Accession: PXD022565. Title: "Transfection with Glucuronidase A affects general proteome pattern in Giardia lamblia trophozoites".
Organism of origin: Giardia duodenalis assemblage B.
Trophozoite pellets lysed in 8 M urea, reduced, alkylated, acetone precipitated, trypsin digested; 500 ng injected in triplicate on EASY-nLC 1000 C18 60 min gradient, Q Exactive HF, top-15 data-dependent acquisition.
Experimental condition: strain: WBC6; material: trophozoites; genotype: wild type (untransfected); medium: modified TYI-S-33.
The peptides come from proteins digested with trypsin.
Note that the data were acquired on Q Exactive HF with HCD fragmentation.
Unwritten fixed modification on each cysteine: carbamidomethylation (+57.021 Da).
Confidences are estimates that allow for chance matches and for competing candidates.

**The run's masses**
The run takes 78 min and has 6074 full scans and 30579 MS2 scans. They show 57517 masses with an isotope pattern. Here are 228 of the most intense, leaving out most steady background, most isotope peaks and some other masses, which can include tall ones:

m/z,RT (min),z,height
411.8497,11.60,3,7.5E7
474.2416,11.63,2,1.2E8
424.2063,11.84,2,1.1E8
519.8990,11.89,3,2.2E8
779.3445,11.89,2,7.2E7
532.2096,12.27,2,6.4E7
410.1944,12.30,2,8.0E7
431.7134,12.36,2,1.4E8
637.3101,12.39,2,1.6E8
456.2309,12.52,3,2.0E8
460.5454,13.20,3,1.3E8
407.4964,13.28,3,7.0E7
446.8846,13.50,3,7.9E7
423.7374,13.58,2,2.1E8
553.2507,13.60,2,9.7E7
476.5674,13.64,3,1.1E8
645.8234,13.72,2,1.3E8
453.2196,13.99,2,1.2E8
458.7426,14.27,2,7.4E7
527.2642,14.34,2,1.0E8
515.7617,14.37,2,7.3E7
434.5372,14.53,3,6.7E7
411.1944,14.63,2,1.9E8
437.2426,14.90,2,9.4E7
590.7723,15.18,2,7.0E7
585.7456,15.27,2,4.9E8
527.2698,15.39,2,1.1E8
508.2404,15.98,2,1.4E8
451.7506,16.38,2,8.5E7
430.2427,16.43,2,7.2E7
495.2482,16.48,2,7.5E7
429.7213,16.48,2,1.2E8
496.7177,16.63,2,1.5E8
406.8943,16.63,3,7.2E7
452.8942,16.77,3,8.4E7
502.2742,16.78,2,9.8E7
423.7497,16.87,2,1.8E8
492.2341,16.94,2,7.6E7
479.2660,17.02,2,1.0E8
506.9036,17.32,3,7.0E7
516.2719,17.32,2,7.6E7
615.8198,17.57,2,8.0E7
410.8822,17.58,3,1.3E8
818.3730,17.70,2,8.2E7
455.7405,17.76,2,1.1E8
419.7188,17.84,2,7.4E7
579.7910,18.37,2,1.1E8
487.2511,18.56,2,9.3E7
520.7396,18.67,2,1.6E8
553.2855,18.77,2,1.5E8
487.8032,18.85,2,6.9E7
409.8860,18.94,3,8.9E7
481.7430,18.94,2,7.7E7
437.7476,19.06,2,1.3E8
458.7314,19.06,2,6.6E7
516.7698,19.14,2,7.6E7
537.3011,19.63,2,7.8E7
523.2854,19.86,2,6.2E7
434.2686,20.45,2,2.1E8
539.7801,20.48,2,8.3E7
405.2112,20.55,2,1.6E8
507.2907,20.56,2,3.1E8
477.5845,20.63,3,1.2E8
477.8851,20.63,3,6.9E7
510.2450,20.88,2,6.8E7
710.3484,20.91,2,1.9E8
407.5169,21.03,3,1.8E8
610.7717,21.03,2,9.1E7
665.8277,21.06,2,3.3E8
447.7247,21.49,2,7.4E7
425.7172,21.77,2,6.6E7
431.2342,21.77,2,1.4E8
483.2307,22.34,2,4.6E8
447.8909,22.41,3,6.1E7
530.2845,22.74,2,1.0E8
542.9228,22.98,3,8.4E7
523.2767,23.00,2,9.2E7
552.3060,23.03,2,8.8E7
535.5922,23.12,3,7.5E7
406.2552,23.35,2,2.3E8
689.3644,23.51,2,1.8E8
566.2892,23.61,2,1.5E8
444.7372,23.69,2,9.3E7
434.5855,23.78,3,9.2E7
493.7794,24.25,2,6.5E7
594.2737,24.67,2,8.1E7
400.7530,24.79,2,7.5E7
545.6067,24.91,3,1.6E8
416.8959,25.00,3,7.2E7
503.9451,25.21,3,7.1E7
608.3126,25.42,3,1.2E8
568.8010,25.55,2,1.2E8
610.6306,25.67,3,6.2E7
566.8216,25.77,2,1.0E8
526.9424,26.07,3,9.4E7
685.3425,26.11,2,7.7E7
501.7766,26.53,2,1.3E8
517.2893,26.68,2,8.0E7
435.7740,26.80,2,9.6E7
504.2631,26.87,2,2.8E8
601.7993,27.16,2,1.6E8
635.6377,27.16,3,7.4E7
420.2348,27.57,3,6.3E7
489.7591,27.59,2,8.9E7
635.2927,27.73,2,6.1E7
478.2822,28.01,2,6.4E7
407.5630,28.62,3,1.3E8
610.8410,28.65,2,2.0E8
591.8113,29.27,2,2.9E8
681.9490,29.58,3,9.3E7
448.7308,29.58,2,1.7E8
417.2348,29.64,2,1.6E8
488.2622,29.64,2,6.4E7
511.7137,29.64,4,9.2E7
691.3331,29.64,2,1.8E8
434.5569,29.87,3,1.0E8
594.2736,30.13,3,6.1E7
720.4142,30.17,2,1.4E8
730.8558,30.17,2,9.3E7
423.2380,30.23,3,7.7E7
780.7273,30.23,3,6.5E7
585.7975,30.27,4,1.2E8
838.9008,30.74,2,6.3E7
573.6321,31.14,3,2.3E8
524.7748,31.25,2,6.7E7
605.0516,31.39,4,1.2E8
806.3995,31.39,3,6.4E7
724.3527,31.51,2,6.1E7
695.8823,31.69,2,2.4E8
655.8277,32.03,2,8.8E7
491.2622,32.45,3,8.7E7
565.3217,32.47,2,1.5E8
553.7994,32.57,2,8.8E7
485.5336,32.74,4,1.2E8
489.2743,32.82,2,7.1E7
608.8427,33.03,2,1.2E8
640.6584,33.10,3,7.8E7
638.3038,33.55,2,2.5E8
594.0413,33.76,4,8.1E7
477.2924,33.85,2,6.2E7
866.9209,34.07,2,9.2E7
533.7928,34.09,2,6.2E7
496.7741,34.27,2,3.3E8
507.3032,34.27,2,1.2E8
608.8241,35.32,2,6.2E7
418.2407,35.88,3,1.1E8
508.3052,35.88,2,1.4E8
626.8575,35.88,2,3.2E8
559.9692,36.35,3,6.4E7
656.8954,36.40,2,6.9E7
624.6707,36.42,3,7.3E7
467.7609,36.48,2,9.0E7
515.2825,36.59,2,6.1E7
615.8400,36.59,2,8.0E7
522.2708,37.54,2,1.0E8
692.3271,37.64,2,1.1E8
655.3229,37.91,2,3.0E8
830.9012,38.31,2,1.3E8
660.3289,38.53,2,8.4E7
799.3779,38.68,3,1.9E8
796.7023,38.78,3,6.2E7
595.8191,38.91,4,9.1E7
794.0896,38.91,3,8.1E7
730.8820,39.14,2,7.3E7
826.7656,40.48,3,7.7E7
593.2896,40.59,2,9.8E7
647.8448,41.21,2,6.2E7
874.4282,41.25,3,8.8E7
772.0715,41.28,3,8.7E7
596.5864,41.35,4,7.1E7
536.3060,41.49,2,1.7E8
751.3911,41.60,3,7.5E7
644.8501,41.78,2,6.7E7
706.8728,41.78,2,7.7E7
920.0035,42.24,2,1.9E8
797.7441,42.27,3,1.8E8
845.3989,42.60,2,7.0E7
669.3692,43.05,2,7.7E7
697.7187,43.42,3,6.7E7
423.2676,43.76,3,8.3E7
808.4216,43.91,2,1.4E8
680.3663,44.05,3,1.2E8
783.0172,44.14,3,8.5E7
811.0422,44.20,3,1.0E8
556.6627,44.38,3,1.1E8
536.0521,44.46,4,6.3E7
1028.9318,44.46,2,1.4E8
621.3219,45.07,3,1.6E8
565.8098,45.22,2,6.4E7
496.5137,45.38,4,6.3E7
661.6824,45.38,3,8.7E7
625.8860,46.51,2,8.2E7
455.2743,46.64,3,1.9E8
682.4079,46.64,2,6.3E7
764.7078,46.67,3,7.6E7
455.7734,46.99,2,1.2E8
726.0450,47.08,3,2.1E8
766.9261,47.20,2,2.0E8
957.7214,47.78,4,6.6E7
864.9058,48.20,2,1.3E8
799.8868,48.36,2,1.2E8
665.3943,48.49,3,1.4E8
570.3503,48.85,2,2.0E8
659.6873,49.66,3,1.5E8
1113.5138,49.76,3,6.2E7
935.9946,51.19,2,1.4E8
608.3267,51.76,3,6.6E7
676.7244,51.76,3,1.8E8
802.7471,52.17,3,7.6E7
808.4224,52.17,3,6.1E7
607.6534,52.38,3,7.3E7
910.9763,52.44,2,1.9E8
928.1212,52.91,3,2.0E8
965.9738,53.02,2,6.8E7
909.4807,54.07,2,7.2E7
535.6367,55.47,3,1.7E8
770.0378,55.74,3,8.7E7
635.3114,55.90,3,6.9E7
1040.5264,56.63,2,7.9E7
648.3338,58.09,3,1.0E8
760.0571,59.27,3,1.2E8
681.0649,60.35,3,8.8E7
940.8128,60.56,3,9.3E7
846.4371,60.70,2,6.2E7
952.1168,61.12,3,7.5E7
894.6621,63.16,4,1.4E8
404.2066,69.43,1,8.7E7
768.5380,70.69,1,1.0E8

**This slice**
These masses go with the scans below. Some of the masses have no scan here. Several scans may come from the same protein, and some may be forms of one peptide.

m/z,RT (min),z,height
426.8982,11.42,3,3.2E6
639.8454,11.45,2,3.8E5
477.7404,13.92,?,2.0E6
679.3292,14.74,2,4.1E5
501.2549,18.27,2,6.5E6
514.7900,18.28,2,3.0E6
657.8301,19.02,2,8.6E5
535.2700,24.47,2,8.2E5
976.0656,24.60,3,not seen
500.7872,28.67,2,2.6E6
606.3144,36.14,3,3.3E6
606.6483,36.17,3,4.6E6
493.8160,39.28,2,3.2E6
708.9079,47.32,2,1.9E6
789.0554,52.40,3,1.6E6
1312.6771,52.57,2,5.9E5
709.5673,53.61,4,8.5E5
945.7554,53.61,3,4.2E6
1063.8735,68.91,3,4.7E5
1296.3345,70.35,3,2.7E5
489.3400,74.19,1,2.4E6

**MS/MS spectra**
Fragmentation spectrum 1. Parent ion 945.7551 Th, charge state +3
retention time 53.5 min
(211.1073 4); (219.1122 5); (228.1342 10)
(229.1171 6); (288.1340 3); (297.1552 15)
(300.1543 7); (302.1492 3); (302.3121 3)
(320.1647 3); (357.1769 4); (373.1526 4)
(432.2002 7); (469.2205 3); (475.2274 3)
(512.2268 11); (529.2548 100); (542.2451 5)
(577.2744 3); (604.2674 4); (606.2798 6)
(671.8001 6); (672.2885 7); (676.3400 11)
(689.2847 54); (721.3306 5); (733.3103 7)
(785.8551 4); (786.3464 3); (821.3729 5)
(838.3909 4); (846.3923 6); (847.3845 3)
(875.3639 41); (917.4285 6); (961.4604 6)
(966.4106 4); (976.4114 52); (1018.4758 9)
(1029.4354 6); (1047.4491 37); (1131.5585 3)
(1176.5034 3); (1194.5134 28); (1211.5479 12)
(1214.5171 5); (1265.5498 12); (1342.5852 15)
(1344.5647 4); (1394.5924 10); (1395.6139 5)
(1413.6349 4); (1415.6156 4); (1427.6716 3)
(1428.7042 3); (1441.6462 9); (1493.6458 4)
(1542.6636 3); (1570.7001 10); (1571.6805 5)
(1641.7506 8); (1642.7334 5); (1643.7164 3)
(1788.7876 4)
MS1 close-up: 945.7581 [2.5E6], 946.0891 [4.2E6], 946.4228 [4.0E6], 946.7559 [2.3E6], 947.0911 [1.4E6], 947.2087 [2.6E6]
Hits:
1. VQEYRPGMSYMVEAFATWCPPCR - secure
Peak labels:
b2-NH3: 211.1073
int. AF: 219.1122
b2: 228.1342
int. VE: 229.1171
int. TW: 288.1340
int. VEA: 300.1543
b3: 357.1769
int. PGMS: 373.1526
y3: 432.2002
y4-NH3: 512.2268
y4: 529.2548
int. QEYR: 577.2744
b10++: 606.2798
b11++: 671.8001
b5: 676.3400
y5: 689.2847
b12++: 721.3306
b13++: 785.8551
b14++: 821.3729
y6: 875.3639
b8: 961.4604
y7: 976.4114
y8-H2O: 1029.4354
y8: 1047.4491
y9-H2O: 1176.5034
y9: 1194.5134
b10: 1211.5479
y10: 1265.5498
b11: 1342.5852
y11: 1394.5924
b12: 1441.6462
y12: 1493.6458
b13: 1570.7001
b14: 1641.7506
b15: 1788.7876

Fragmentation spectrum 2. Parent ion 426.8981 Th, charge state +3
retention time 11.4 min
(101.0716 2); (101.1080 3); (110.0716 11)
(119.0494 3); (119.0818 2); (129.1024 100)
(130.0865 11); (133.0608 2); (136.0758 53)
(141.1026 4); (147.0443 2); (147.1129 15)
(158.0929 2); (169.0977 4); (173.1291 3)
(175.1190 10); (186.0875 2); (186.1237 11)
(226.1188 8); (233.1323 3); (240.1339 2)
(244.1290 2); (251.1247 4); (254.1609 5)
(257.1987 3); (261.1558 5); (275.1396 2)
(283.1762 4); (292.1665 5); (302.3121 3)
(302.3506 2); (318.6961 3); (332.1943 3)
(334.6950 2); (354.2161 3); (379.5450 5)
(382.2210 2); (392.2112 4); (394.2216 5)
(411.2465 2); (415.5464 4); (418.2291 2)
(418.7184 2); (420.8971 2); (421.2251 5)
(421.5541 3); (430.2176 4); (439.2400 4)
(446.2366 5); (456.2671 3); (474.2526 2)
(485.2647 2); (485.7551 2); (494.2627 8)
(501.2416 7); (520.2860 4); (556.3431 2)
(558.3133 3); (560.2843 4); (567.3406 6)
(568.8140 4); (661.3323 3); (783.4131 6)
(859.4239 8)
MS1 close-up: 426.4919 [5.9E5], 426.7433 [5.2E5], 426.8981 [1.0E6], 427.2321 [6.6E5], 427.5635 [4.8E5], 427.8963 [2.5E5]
Hits:
1. YKKPTTNNANK - secure
Peak labels:
Imm-K: 101.1080
y1-H2O: 129.1024
y1-NH3: 130.0865
Imm-Y: 136.0758
y1: 147.1129
y2-NH3: 244.1290
y2: 261.1558
b2-NH3: 275.1396
b2: 292.1665
y3: 332.1943
precursor-H2O+++: 420.8971
precursor-NH3+++: 421.2251
y8++: 430.2176
y4: 446.2366
b8++: 474.2526
y9-H2O++: 485.2647
y9-NH3++: 485.7551
y9++: 494.2627
y10++: 558.3133
y5: 560.2843
y6: 661.3323
y8: 859.4239
Probably mixed in: RPQGKPAGKPGKPNDR, charge 4, m/z 426.49; its peaks: y1 175.1190, b2 254.1609, b3 382.2210, b4 439.2400, y4 501.2416, b5 567.3406, y7 783.4131

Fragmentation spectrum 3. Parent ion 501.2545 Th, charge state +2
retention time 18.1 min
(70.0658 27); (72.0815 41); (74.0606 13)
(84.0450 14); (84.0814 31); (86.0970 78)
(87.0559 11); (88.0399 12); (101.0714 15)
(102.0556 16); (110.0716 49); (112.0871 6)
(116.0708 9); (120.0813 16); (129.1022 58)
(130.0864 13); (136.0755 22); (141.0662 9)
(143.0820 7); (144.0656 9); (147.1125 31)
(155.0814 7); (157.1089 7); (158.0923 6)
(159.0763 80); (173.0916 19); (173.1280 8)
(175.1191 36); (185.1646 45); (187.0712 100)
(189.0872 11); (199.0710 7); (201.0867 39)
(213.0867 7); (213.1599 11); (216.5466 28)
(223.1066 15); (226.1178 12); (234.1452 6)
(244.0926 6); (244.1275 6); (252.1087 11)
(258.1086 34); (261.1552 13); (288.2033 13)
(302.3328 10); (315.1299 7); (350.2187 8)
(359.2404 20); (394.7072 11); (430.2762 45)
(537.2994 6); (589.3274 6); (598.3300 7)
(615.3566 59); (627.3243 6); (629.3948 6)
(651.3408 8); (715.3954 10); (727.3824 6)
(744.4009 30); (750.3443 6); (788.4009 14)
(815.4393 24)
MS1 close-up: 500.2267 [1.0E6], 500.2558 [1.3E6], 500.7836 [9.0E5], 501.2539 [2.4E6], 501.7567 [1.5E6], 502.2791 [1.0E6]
Hits:
1. DAAENAAALR - secure
Peak labels:
Imm-E-H2O: 84.0450
Imm-L/I: 86.0970
Imm-N: 87.0559
a1: 88.0399
Imm-E: 102.0556
Imm-R-NH3: 112.0871
int. AA: 143.0820
y1-H2O: 157.1089
y1-NH3: 158.0923
a2: 159.0763
int. AE-CO: 173.0916
y1: 175.1191
b2: 187.0712
int. AE: 201.0867
int. EN: 244.0926
b3: 258.1086
y2: 288.2033
int. AEN: 315.1299
y3: 359.2404
y4: 430.2762
y6-NH3: 598.3300
y6: 615.3566
y7: 744.4009
y8: 815.4393

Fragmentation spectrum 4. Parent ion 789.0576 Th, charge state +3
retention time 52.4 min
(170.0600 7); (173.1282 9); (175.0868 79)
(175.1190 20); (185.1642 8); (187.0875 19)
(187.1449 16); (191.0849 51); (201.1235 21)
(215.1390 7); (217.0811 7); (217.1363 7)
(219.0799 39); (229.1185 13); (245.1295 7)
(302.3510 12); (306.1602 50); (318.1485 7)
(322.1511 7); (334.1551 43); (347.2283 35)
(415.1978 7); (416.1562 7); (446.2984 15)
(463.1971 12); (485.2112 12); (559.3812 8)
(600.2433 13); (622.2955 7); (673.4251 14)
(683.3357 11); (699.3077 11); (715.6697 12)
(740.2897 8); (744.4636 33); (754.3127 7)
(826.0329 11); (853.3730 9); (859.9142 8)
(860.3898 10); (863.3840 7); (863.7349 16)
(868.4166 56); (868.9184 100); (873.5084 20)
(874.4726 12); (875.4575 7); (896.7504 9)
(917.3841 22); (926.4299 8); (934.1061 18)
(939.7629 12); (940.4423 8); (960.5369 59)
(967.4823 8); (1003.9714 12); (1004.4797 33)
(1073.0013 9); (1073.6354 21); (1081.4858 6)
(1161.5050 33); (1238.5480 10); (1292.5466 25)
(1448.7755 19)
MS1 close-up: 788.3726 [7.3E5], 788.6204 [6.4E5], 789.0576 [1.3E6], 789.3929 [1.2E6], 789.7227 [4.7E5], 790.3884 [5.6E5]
Hits:
1. SMVDPSHYPFMLSEANLVSIK - secure
Peak labels:
a2: 191.0849
y4-NH3++: 215.1390
b2: 219.0799
b3: 318.1485
int. PSH: 322.1511
y3: 347.2283
y4: 446.2984
int. PSHY: 485.2112
y5: 559.3812
y6: 673.4251
y7: 744.4636
b7: 754.3127
y8: 873.5084
b8: 917.3841
y9: 960.5369
b10: 1161.5050
b11: 1292.5466
y13: 1448.7755

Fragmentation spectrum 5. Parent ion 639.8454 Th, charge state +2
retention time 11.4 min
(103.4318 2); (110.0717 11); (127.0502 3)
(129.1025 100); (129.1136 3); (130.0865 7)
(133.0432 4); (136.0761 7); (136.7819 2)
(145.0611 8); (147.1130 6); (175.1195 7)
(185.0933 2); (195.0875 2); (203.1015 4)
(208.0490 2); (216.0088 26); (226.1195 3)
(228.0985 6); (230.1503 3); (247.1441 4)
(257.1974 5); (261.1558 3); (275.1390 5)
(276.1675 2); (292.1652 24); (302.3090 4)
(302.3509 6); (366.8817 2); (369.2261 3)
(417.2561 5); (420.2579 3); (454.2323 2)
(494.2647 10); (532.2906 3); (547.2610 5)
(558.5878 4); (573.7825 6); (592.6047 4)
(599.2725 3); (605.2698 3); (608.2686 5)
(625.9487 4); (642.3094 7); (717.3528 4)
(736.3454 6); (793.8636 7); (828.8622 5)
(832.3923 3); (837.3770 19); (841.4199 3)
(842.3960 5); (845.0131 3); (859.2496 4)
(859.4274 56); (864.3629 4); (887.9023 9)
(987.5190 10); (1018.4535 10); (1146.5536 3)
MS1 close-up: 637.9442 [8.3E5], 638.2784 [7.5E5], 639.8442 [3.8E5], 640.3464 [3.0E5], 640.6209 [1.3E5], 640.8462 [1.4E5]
The same neutral mass as scan 2, in a different charge state and at about the same time. Recurring here: scan 2's b2, y1, y2, y8 and y9++.
Hits:
1. YKKPTTNNANK - probable
Peak labels:
y1-H2O: 129.1025
y1-NH3: 130.0865
Imm-Y: 136.0761
y1: 147.1130
y2: 261.1558
b2-NH3: 275.1390
b2: 292.1652
b3: 420.2579
y9++: 494.2647
y8-H2O: 841.4199
y8-NH3: 842.3960
y8: 859.4274
y9: 987.5190

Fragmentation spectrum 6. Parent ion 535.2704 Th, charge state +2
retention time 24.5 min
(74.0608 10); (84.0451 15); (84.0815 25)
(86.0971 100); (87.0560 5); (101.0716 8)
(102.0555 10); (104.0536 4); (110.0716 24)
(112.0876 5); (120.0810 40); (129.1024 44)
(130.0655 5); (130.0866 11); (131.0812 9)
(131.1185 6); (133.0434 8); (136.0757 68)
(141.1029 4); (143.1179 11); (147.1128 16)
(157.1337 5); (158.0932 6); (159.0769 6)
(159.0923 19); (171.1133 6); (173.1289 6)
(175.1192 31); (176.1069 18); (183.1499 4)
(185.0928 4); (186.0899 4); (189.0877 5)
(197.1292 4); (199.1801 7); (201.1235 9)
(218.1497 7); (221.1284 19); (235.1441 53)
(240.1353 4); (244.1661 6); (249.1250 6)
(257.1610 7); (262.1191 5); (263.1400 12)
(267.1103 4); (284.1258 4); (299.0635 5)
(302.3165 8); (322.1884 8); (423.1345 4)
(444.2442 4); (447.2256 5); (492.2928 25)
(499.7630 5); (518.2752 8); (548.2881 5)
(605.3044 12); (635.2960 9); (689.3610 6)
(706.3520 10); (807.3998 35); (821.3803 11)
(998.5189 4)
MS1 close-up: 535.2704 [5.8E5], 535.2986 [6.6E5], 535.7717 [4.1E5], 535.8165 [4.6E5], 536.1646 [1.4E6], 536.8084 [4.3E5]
Hits:
1. YVTTGPEFR - secure
Peak labels:
Imm-T: 74.0608
Imm-E-H2O: 84.0451
Imm-E: 102.0555
Imm-R-NH3: 112.0876
Imm-F: 120.0810
Imm-Y: 136.0757
y1-NH3: 158.0932
y1: 175.1192
a2: 235.1441
b2: 263.1400
int. GPE: 284.1258
y2: 322.1884
b4-H2O: 447.2256
y4: 548.2881
y5: 605.3044
y6: 706.3520
y7: 807.3998

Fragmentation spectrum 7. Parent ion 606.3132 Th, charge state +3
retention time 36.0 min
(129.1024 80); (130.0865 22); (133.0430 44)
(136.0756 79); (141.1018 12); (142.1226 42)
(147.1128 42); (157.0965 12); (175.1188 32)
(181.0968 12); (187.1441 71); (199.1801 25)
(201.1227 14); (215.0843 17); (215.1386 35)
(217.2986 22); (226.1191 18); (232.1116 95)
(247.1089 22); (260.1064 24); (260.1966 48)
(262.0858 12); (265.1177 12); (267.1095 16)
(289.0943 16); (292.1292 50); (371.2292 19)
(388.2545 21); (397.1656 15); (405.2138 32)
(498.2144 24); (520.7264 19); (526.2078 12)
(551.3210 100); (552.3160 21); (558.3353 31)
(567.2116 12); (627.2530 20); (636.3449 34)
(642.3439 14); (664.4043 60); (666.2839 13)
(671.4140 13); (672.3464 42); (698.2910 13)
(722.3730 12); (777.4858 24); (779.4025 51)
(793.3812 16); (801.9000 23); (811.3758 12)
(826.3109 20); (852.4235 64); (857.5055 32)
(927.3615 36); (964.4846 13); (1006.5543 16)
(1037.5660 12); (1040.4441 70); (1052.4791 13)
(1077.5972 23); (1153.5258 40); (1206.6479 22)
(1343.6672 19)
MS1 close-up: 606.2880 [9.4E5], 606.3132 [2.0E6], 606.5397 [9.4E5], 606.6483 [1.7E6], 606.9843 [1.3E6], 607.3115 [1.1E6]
Hits:
1. ITCVHEANDLIYQIK - secure
Peak labels:
y1-H2O: 129.1024
y1-NH3: 130.0865
Imm-C(cam): 133.0430
Imm-Y: 136.0756
y1: 147.1128
a2: 187.1441
b2: 215.1386
int. CV-CO: 232.1116
int. CV: 260.1064
y2: 260.1966
int. TC: 262.0858
int. HE: 267.1095
int. YQ: 292.1292
y3-NH3: 371.2292
y3: 388.2545
int. CVH: 397.1656
int. IYQ: 405.2138
int. TCVH: 498.2144
b9++: 520.7264
int. CVHE: 526.2078
y4: 551.3210
y5: 664.4043
y11++: 672.3464
y6: 777.4858
y13++: 801.9000
b7: 811.3758
y14++: 852.4235
y8: 1006.5543
b9: 1040.4441
y9: 1077.5972
b10: 1153.5258

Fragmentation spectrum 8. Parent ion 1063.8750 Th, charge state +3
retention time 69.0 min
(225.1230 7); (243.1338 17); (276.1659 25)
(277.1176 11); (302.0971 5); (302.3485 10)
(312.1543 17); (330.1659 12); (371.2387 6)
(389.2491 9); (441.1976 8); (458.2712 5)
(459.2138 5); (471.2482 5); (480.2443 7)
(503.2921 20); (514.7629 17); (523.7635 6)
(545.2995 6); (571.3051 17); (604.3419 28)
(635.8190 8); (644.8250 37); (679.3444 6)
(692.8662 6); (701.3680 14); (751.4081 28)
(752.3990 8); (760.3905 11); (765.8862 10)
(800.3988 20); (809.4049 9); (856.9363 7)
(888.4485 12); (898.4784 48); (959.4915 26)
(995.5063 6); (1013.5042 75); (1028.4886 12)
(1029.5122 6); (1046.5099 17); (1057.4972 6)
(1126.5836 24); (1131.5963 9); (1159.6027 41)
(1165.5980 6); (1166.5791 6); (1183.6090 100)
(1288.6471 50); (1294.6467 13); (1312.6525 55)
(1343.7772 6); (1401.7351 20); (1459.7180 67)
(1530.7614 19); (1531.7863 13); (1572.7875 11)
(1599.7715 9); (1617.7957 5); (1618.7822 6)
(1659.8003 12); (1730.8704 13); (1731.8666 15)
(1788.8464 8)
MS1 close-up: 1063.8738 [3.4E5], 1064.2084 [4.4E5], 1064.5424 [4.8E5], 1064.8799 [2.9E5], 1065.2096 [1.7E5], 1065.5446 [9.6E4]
Hits:
1. RTLSSSQQASIEIESLFEGIDFFTNITR - secure
Peak labels:
int. IE-H2O: 225.1230
int. IE: 243.1338
y2: 276.1659
int. FE: 277.1176
int. SIE-H2O: 312.1543
int. SIE: 330.1659
b3: 371.2387
y3: 389.2491
b4: 458.2712
b9-H2O++: 471.2482
b9++: 480.2443
y4: 503.2921
b10-H2O++: 514.7629
b10++: 523.7635
b5: 545.2995
b11-H2O++: 571.3051
y5: 604.3419
b12-H2O++: 635.8190
b12++: 644.8250
b13++: 701.3680
y6: 751.4081
b7: 760.3905
b14++: 765.8862
b15-H2O++: 800.3988
b15++: 809.4049
b16-H2O++: 856.9363
b8: 888.4485
y7: 898.4784
b9: 959.4915
y8: 1013.5042
b10: 1046.5099
y9: 1126.5836
b11: 1159.6027
y10-H2O: 1165.5980
y10-NH3: 1166.5791
y10: 1183.6090
b12: 1288.6471
y11-H2O: 1294.6467
y11: 1312.6525
b13: 1401.7351
y12: 1459.7180
b14: 1530.7614
y13: 1572.7875
b15-H2O: 1599.7715
b15: 1617.7957
b16: 1730.8704
b16 iso1: 1731.8666

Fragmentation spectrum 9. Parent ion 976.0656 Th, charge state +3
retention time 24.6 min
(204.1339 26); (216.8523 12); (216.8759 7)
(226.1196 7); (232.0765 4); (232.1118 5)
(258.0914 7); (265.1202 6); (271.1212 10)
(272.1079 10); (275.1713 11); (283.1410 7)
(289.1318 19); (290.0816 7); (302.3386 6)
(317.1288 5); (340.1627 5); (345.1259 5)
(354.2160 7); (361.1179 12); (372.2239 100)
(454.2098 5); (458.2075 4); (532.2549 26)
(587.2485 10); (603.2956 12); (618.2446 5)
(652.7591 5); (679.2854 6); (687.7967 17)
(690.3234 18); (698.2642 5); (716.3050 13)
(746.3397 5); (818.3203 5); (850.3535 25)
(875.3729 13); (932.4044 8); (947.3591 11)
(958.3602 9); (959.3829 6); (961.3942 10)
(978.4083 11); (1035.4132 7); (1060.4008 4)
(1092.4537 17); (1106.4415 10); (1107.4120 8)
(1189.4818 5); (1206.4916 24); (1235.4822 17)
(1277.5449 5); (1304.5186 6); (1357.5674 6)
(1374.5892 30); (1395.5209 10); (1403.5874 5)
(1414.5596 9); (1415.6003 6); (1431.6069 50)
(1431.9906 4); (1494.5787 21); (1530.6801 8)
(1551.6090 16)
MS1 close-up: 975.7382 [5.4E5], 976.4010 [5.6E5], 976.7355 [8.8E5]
Hits:
1. CKPCSLECAECVGPANNQCSACPAGK as its M+1 isotope - probable
Peak labels:
y2: 204.1339
int. GPA: 226.1196
int. CA: 232.0765
int. PC: 258.0914
b2-H2O: 271.1212
b2-NH3: 272.1079
y3: 275.1713
int. PAN: 283.1410
b2: 289.1318
int. EC: 290.0816
b5++: 317.1288
int. GPAN: 340.1627
y4-H2O: 354.2160
int. ECA: 361.1179
y4: 372.2239
int. PCSL: 458.2075
y5: 532.2549
int. PCSLE: 587.2485
y6: 603.2956
b10++: 618.2446
y13-NH3++: 679.2854
y13++: 687.7967
y7: 690.3234
b11++: 698.2642
y14++: 716.3050
b6: 746.3397
y8: 850.3535
b7: 875.3729
y9-NH3: 961.3942
y9: 978.4083
b8: 1035.4132
y10: 1092.4537
b9: 1106.4415
y11-NH3: 1189.4818
y11: 1206.4916
b10: 1235.4822
y12: 1277.5449
y13-NH3: 1357.5674
y13: 1374.5892
b11: 1395.5209
y14: 1431.6069
b12: 1494.5787
y15: 1530.6801
b13: 1551.6090

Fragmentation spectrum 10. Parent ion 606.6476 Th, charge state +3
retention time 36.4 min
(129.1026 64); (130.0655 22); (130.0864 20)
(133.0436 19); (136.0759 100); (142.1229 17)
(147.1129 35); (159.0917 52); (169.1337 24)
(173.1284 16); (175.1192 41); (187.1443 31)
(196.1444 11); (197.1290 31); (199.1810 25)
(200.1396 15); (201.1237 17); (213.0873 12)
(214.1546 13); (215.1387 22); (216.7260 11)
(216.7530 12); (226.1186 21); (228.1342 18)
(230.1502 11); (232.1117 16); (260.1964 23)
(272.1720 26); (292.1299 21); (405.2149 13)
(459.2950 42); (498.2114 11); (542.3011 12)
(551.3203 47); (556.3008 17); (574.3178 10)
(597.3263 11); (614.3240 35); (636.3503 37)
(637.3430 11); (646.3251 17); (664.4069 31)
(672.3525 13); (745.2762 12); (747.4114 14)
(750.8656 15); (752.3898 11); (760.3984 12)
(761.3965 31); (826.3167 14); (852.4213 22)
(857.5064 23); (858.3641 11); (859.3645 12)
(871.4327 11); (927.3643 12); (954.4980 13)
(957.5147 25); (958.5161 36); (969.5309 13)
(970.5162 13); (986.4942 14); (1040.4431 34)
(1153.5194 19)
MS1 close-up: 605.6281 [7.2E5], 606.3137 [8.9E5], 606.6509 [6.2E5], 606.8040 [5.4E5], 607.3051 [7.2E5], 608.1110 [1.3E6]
Hits:
1. ITCVHEANDLIYQIK as its M+1 isotope - secure
Peak labels:
y1-H2O: 129.1026
y1-NH3: 130.0864
Imm-C(cam): 133.0436
Imm-Y: 136.0759
y1: 147.1129
a2: 187.1443
b2-H2O: 197.1290
b2: 215.1387
y2: 260.1964
int. IYQ: 405.2149
int. TCVH: 498.2114
y4: 551.3203
y5: 664.4069
y11++: 672.3525
y14++: 852.4213
b9: 1040.4431
b10: 1153.5194

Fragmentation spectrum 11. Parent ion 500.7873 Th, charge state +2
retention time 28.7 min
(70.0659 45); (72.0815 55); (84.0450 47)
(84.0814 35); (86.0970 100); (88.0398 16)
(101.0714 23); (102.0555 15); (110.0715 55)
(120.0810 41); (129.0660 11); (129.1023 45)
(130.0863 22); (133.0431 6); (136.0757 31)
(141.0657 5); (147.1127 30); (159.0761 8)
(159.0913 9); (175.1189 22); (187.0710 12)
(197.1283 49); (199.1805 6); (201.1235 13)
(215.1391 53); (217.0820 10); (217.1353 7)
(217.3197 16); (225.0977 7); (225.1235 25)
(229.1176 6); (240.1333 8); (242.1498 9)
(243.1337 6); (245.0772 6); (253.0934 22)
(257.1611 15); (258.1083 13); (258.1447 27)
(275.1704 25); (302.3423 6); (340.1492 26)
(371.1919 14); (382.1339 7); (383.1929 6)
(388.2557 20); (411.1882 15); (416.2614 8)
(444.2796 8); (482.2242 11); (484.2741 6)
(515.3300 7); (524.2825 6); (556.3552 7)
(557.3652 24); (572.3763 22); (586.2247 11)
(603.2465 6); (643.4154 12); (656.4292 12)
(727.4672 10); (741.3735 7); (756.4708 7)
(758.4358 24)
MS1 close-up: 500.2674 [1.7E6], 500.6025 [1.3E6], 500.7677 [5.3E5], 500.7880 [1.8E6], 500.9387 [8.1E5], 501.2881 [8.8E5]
Hits:
1. ELDAALIQK - probable
2. LEQLEQLK - outside chance
More than one sequence is compatible with the scan.
Peak labels (first sequence):
Imm-E-H2O: 84.0450
Imm-K-NH3: 84.0814
Imm-L/I: 86.0970
Imm-D: 88.0398
Imm-Q: 101.0714
a1: 102.0555
y1-H2O: 129.1023
y1-NH3: 130.0863
y1: 147.1127
a2: 215.1391
b2-H2O: 225.1235
b2: 243.1337
y2-H2O: 257.1611
int. DAA: 258.1083
y2-NH3: 258.1447
y2: 275.1704
b3-H2O: 340.1492
int. LDAA: 371.1919
y3: 388.2557
b4-H2O: 411.1882
b5-H2O: 482.2242
y5: 572.3763
y6: 643.4154
y7: 758.4358

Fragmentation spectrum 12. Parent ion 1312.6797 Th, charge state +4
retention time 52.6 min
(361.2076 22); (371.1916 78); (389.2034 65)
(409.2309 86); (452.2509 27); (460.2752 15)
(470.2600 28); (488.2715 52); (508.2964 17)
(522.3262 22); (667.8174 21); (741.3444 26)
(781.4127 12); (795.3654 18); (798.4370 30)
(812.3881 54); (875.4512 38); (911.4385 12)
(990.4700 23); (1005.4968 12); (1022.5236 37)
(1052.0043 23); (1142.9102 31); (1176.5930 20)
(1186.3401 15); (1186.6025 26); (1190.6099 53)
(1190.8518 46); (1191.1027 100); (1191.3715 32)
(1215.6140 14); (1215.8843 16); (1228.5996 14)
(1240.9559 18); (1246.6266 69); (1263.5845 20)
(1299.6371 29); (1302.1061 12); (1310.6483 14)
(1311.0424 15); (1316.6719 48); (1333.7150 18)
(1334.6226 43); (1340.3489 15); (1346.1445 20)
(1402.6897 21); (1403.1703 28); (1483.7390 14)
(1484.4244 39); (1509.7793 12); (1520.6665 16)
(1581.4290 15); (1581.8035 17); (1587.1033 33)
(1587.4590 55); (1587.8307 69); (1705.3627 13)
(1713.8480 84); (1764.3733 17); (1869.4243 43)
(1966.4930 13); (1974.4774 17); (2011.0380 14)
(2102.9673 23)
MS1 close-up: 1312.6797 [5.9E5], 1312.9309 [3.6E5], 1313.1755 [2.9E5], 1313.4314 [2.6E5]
Hits: unassigned

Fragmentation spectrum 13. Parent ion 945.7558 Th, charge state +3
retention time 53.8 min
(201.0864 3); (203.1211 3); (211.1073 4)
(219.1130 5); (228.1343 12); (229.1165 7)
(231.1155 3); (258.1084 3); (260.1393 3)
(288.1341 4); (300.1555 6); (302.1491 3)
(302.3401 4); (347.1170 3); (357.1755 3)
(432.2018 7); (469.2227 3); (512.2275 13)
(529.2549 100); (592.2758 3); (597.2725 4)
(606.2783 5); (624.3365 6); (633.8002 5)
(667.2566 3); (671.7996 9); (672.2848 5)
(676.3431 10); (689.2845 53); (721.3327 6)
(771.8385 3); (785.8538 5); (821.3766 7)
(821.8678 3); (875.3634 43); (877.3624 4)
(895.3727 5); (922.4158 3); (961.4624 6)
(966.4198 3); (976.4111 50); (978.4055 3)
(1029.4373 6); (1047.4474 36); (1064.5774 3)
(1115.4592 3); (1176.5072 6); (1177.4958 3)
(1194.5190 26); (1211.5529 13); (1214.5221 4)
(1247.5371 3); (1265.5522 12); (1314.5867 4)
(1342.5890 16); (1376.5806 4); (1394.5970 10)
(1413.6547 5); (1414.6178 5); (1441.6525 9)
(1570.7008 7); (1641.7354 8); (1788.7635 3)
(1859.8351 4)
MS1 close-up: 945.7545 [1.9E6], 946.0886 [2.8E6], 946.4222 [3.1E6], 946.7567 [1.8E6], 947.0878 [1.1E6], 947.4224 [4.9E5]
Same precursor as scan 1 and at about the same time. Recurring here: that scan's y4, y5, y6, y7, y8, y9, y10 and y11.
Hits:
1. VQEYRPGMSYMVEAFATWCPPCR - secure
Peak labels:
int. EA: 201.0864
int. MV-CO: 203.1211
b2-NH3: 211.1073
int. AF: 219.1130
b2: 228.1343
int. VE: 229.1165
int. MV: 231.1155
int. QE: 258.1084
int. TW-CO: 260.1393
int. TW: 288.1341
int. VEA: 300.1555
int. WC: 347.1170
b3: 357.1755
y3: 432.2018
y4-NH3: 512.2275
y4: 529.2549
b10-H2O++: 597.2725
b10++: 606.2783
int. PGMSYM: 667.2566
b11++: 671.7996
b5: 676.3431
y5: 689.2845
b12++: 721.3327
b13++: 785.8538
b14++: 821.3766
y6: 875.3634
b8: 961.4624
y7: 976.4111
y8-H2O: 1029.4373
y8: 1047.4474
y9-H2O: 1176.5072
y9-NH3: 1177.4958
y9: 1194.5190
b10: 1211.5529
y10-H2O: 1247.5371
y10: 1265.5522
a11: 1314.5867
b11: 1342.5890
y11-H2O: 1376.5806
y11: 1394.5970
a12: 1413.6547
b12: 1441.6525
b13: 1570.7008
b14: 1641.7354
b16: 1859.8351

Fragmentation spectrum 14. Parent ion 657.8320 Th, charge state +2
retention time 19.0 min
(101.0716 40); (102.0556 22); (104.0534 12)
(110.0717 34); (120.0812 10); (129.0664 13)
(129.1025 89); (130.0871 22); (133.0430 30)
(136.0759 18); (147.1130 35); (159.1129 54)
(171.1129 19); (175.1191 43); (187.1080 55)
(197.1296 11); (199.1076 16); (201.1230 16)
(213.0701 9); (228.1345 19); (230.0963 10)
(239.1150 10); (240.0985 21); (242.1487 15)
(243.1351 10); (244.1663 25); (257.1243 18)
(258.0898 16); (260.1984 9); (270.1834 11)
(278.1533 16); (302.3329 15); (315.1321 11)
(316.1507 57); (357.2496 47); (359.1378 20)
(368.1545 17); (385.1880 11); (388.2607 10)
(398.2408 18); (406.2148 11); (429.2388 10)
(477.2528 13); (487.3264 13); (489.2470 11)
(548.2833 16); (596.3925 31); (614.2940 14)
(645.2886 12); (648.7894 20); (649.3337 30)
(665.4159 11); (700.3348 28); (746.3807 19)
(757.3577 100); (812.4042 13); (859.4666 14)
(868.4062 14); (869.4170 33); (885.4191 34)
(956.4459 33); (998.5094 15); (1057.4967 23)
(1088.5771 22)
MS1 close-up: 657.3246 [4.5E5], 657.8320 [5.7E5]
Hits:
1. SVELQGPNGQER as its M+1 isotope - probable
Peak labels:
Imm-Q: 101.0716
Imm-E: 102.0556
a2: 159.1129
y1: 175.1191
b2: 187.1080
int. GQE: 315.1321
b3: 316.1507
b4: 429.2388
y4: 489.2470
y6: 700.3348
y7: 757.3577
y8-NH3: 868.4062
y8-NH3 iso1: 869.4170
y8: 885.4191
y9: 998.5094

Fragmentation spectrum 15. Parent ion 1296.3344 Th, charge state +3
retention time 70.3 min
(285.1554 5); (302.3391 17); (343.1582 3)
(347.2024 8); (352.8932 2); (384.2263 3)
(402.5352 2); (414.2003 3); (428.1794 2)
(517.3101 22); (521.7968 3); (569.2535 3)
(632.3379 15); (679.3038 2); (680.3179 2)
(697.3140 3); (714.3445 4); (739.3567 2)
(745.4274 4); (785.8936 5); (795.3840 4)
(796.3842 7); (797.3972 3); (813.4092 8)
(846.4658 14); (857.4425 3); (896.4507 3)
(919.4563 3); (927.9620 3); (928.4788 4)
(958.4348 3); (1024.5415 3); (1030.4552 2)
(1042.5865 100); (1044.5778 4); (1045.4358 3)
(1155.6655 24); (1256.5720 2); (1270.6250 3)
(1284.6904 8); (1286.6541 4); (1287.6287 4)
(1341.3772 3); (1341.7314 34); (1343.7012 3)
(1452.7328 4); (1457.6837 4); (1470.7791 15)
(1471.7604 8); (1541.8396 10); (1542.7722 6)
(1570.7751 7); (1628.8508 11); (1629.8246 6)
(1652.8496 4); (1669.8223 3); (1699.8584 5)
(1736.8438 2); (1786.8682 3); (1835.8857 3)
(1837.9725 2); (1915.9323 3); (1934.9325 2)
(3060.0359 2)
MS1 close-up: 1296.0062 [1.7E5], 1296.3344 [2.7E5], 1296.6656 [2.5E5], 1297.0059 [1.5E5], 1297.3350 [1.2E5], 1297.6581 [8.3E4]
Hits:
1. VQDNGSLVTQLM(ox)GNIVQGVESASAEGELPVTIDGLTAR as its M+2 isotope - probable
Peak labels:
int. GNI: 285.1554
b3: 343.1582
y3: 347.2024
int. GNIV: 384.2263
int. QGVE: 414.2003
y5: 517.3101
y10++: 521.7968
y6: 632.3379
b7-NH3: 697.3140
b7: 714.3445
y7: 745.4274
b8-H2O: 795.3840
b8-NH3: 796.3842
b8: 813.4092
y8: 846.4658
b9-H2O: 896.4507
y10: 1042.5865
y11: 1155.6655
y12: 1284.6904
y13: 1341.7314
y14: 1470.7791
y15: 1541.8396
y16: 1628.8508
y17: 1699.8584
y19: 1915.9323

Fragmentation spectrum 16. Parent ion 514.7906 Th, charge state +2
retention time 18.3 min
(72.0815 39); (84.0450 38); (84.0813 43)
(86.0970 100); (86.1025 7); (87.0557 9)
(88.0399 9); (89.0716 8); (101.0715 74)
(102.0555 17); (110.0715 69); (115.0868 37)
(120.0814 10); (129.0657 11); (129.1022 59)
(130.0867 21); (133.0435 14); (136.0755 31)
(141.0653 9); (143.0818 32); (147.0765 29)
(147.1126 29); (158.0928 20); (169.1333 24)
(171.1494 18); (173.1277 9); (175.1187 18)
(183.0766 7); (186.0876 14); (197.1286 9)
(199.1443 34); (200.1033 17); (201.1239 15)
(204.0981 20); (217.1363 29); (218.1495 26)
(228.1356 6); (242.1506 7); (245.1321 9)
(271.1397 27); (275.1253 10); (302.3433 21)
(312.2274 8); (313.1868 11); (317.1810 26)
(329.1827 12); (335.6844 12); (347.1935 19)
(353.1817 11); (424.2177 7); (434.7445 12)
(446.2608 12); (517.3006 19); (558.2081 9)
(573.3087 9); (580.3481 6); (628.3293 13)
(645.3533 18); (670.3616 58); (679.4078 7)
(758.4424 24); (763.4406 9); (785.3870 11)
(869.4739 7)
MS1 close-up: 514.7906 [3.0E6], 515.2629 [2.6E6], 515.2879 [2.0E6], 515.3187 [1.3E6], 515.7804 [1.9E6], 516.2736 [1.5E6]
Hits:
1. AAQLQAVEAK - secure
Peak labels:
Imm-V: 72.0815
Imm-E-H2O: 84.0450
Imm-K-NH3: 84.0813
Imm-L/I: 86.0970
Imm-Q: 101.0715
Imm-E: 102.0555
a2: 115.0868
y1-H2O: 129.1022
y1-NH3: 130.0867
b2: 143.0818
y1: 147.1126
y2-NH3: 201.1239
y2: 218.1495
b3: 271.1397
int. AQL: 313.1868
y3-H2O: 329.1827
y3: 347.1935
y8-H2O++: 434.7445
y4: 446.2608
y5: 517.3006
y6-NH3: 628.3293
y6: 645.3533
y7: 758.4424
y8-NH3: 869.4739

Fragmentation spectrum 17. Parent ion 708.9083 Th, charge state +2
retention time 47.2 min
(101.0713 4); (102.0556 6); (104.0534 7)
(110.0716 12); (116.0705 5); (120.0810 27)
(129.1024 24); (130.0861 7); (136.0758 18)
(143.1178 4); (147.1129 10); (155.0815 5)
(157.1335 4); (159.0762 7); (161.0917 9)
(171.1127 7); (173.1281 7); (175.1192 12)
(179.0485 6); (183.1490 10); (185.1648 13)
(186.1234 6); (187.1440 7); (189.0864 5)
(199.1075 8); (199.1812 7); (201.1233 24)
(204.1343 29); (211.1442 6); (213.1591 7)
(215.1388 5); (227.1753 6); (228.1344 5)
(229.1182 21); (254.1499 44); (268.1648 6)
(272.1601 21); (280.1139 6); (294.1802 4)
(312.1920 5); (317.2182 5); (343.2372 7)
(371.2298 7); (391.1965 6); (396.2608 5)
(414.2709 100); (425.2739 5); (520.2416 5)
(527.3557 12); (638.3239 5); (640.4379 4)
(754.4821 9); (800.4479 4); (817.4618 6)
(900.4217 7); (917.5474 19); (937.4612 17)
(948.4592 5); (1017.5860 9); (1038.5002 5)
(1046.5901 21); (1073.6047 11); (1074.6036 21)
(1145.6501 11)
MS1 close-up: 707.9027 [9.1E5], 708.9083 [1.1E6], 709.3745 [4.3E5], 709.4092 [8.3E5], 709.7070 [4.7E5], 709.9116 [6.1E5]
Hits:
1. ASLVEYNLLPIGK - secure
Peak labels:
Imm-E: 102.0556
y1-H2O: 129.1024
y1-NH3: 130.0861
Imm-Y: 136.0758
int. IG-CO: 143.1178
y1: 147.1129
b2: 159.0762
int. IG: 171.1127
int. SL-CO: 173.1281
int. LP-CO: 183.1490
int. LV-CO: 185.1648
y2-H2O: 186.1234
int. LL-CO: 199.1812
int. SL: 201.1233
y2: 204.1343
int. LP: 211.1442
int. LV: 213.1591
int. LL: 227.1753
int. NL: 228.1344
int. VE: 229.1182
b3-H2O: 254.1499
int. PIG: 268.1648
b3: 272.1601
y3: 317.2182
b4: 371.2298
int. YNL: 391.1965
y4-H2O: 396.2608
y4: 414.2709
int. EYNL: 520.2416
y5: 527.3557
y6: 640.4379
y7: 754.4821
y8: 917.5474
y9: 1046.5901
y10: 1145.6501

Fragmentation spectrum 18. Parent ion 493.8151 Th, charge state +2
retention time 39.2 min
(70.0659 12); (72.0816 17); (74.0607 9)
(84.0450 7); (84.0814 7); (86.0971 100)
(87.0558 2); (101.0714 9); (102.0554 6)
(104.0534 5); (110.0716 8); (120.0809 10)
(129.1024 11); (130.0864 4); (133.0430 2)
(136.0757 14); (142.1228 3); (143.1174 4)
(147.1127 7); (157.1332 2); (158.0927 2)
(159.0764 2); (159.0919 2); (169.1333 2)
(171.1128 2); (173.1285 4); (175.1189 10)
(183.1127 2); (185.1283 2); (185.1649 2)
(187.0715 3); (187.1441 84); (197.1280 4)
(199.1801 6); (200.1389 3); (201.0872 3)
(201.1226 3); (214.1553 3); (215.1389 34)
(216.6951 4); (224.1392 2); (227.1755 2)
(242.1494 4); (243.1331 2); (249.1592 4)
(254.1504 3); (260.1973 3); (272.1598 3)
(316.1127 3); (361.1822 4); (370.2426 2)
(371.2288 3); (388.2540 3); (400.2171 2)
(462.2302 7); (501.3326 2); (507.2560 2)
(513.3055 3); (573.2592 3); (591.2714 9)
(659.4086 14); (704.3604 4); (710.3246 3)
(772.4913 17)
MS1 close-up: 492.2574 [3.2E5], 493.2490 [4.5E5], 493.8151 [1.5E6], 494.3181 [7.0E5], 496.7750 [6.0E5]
Hits:
1. TLLGTIQLK - secure
Peak labels:
a1: 74.0607
Imm-Q-NH3: 84.0450
Imm-K-NH3: 84.0814
Imm-L/I: 86.0971
Imm-Q: 101.0714
y1-H2O: 129.1024
y1-NH3: 130.0864
int. LG-CO: 143.1174
y1: 147.1127
int. GT: 159.0764
int. LG: 171.1128
a2: 187.1441
b2-H2O: 197.1280
int. LL-CO: 199.1801
int. IQ-CO: 214.1553
b2: 215.1389
int. LL: 227.1755
int. IQ: 242.1494
int. LGT-H2O: 254.1504
y2: 260.1973
int. LGT: 272.1598
y3-H2O: 370.2426
y3-NH3: 371.2288
y3: 388.2540
int. GTIQ: 400.2171
y6: 659.4086
y7: 772.4913
Probably mixed in: LTDAEMLLETGER, charge 3, m/z 493.24; its peaks: y1 175.1189, y3 361.1822, y4 462.2302, y5 591.2714, y6 704.3604

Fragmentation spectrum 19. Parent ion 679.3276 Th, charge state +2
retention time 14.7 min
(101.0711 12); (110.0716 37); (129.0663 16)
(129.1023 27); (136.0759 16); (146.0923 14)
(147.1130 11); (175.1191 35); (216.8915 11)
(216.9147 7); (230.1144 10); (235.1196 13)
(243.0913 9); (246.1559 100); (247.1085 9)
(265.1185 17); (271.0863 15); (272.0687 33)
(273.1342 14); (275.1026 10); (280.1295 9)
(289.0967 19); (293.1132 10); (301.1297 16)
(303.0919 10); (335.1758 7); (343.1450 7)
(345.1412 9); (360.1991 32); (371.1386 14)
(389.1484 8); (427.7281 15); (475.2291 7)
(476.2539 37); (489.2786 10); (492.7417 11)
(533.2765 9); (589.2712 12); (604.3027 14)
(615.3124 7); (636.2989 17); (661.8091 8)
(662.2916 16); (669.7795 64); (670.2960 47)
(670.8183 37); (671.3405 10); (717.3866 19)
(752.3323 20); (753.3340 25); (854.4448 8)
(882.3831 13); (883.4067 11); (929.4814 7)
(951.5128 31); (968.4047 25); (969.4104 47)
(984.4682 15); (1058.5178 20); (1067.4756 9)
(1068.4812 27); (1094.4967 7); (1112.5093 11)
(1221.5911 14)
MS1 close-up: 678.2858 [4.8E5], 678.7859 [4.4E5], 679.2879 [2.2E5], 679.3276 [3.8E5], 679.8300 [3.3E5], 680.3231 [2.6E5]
Hits:
1. EYNPHLDKDAR - secure
Peak labels:
Imm-H: 110.0716
Imm-Y: 136.0759
y1: 175.1191
y2: 246.1559
a2: 265.1185
b2-H2O: 275.1026
b2: 293.1132
b3-H2O: 389.1484
y7++: 427.7281
y8++: 476.2539
y4: 489.2786
y9++: 533.2765
y5: 604.3027
precursor-NH3++: 670.8183
y6: 717.3866
y7: 854.4448
b9-H2O: 1094.4967
b9: 1112.5093
Probably mixed in: QCVSEYNDGQR, charge 2, m/z 678.28; its peaks: b2 289.0967, y3 360.1991, y4 475.2291, y5 589.2712, y6 752.3323, y8 968.4047, y9 1067.4756

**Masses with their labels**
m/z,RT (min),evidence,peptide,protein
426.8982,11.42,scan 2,YKKPTTNNANK,-
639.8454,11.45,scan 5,YKKPTTNNANK,-
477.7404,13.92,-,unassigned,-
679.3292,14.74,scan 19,EYNPHLDKDAR,-
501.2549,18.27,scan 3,DAAENAAALR,-
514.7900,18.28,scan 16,AAQLQAVEAK,-
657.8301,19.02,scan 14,SVELQGPNGQER as its M+1 isotope,-
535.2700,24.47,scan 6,YVTTGPEFR,-
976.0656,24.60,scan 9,CKPCSLECAECVGPANNQCSACPAGK as its M+1 isotope,-
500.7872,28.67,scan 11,ELDAALIQK,-
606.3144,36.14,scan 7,ITCVHEANDLIYQIK,-
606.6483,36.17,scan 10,ITCVHEANDLIYQIK as its M+1 isotope,-
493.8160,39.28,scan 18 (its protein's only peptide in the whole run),TLLGTIQLK,Uncharacterized protein (A0A132NUU6) (rests on one peptide)
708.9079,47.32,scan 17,ASLVEYNLLPIGK,-
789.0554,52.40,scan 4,SMVDPSHYPFMLSEANLVSIK,-
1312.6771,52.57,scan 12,unassigned,-
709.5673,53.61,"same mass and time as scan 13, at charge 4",VQEYRPGMSYMVEAFATWCPPCR,-
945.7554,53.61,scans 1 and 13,VQEYRPGMSYMVEAFATWCPPCR,-
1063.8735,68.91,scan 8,RTLSSSQQASIEIESLFEGIDFFTNITR,-
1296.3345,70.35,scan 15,VQDNGSLVTQLM(ox)GNIVQGVESASAEGELPVTIDGLTAR as its M+2 isotope,-
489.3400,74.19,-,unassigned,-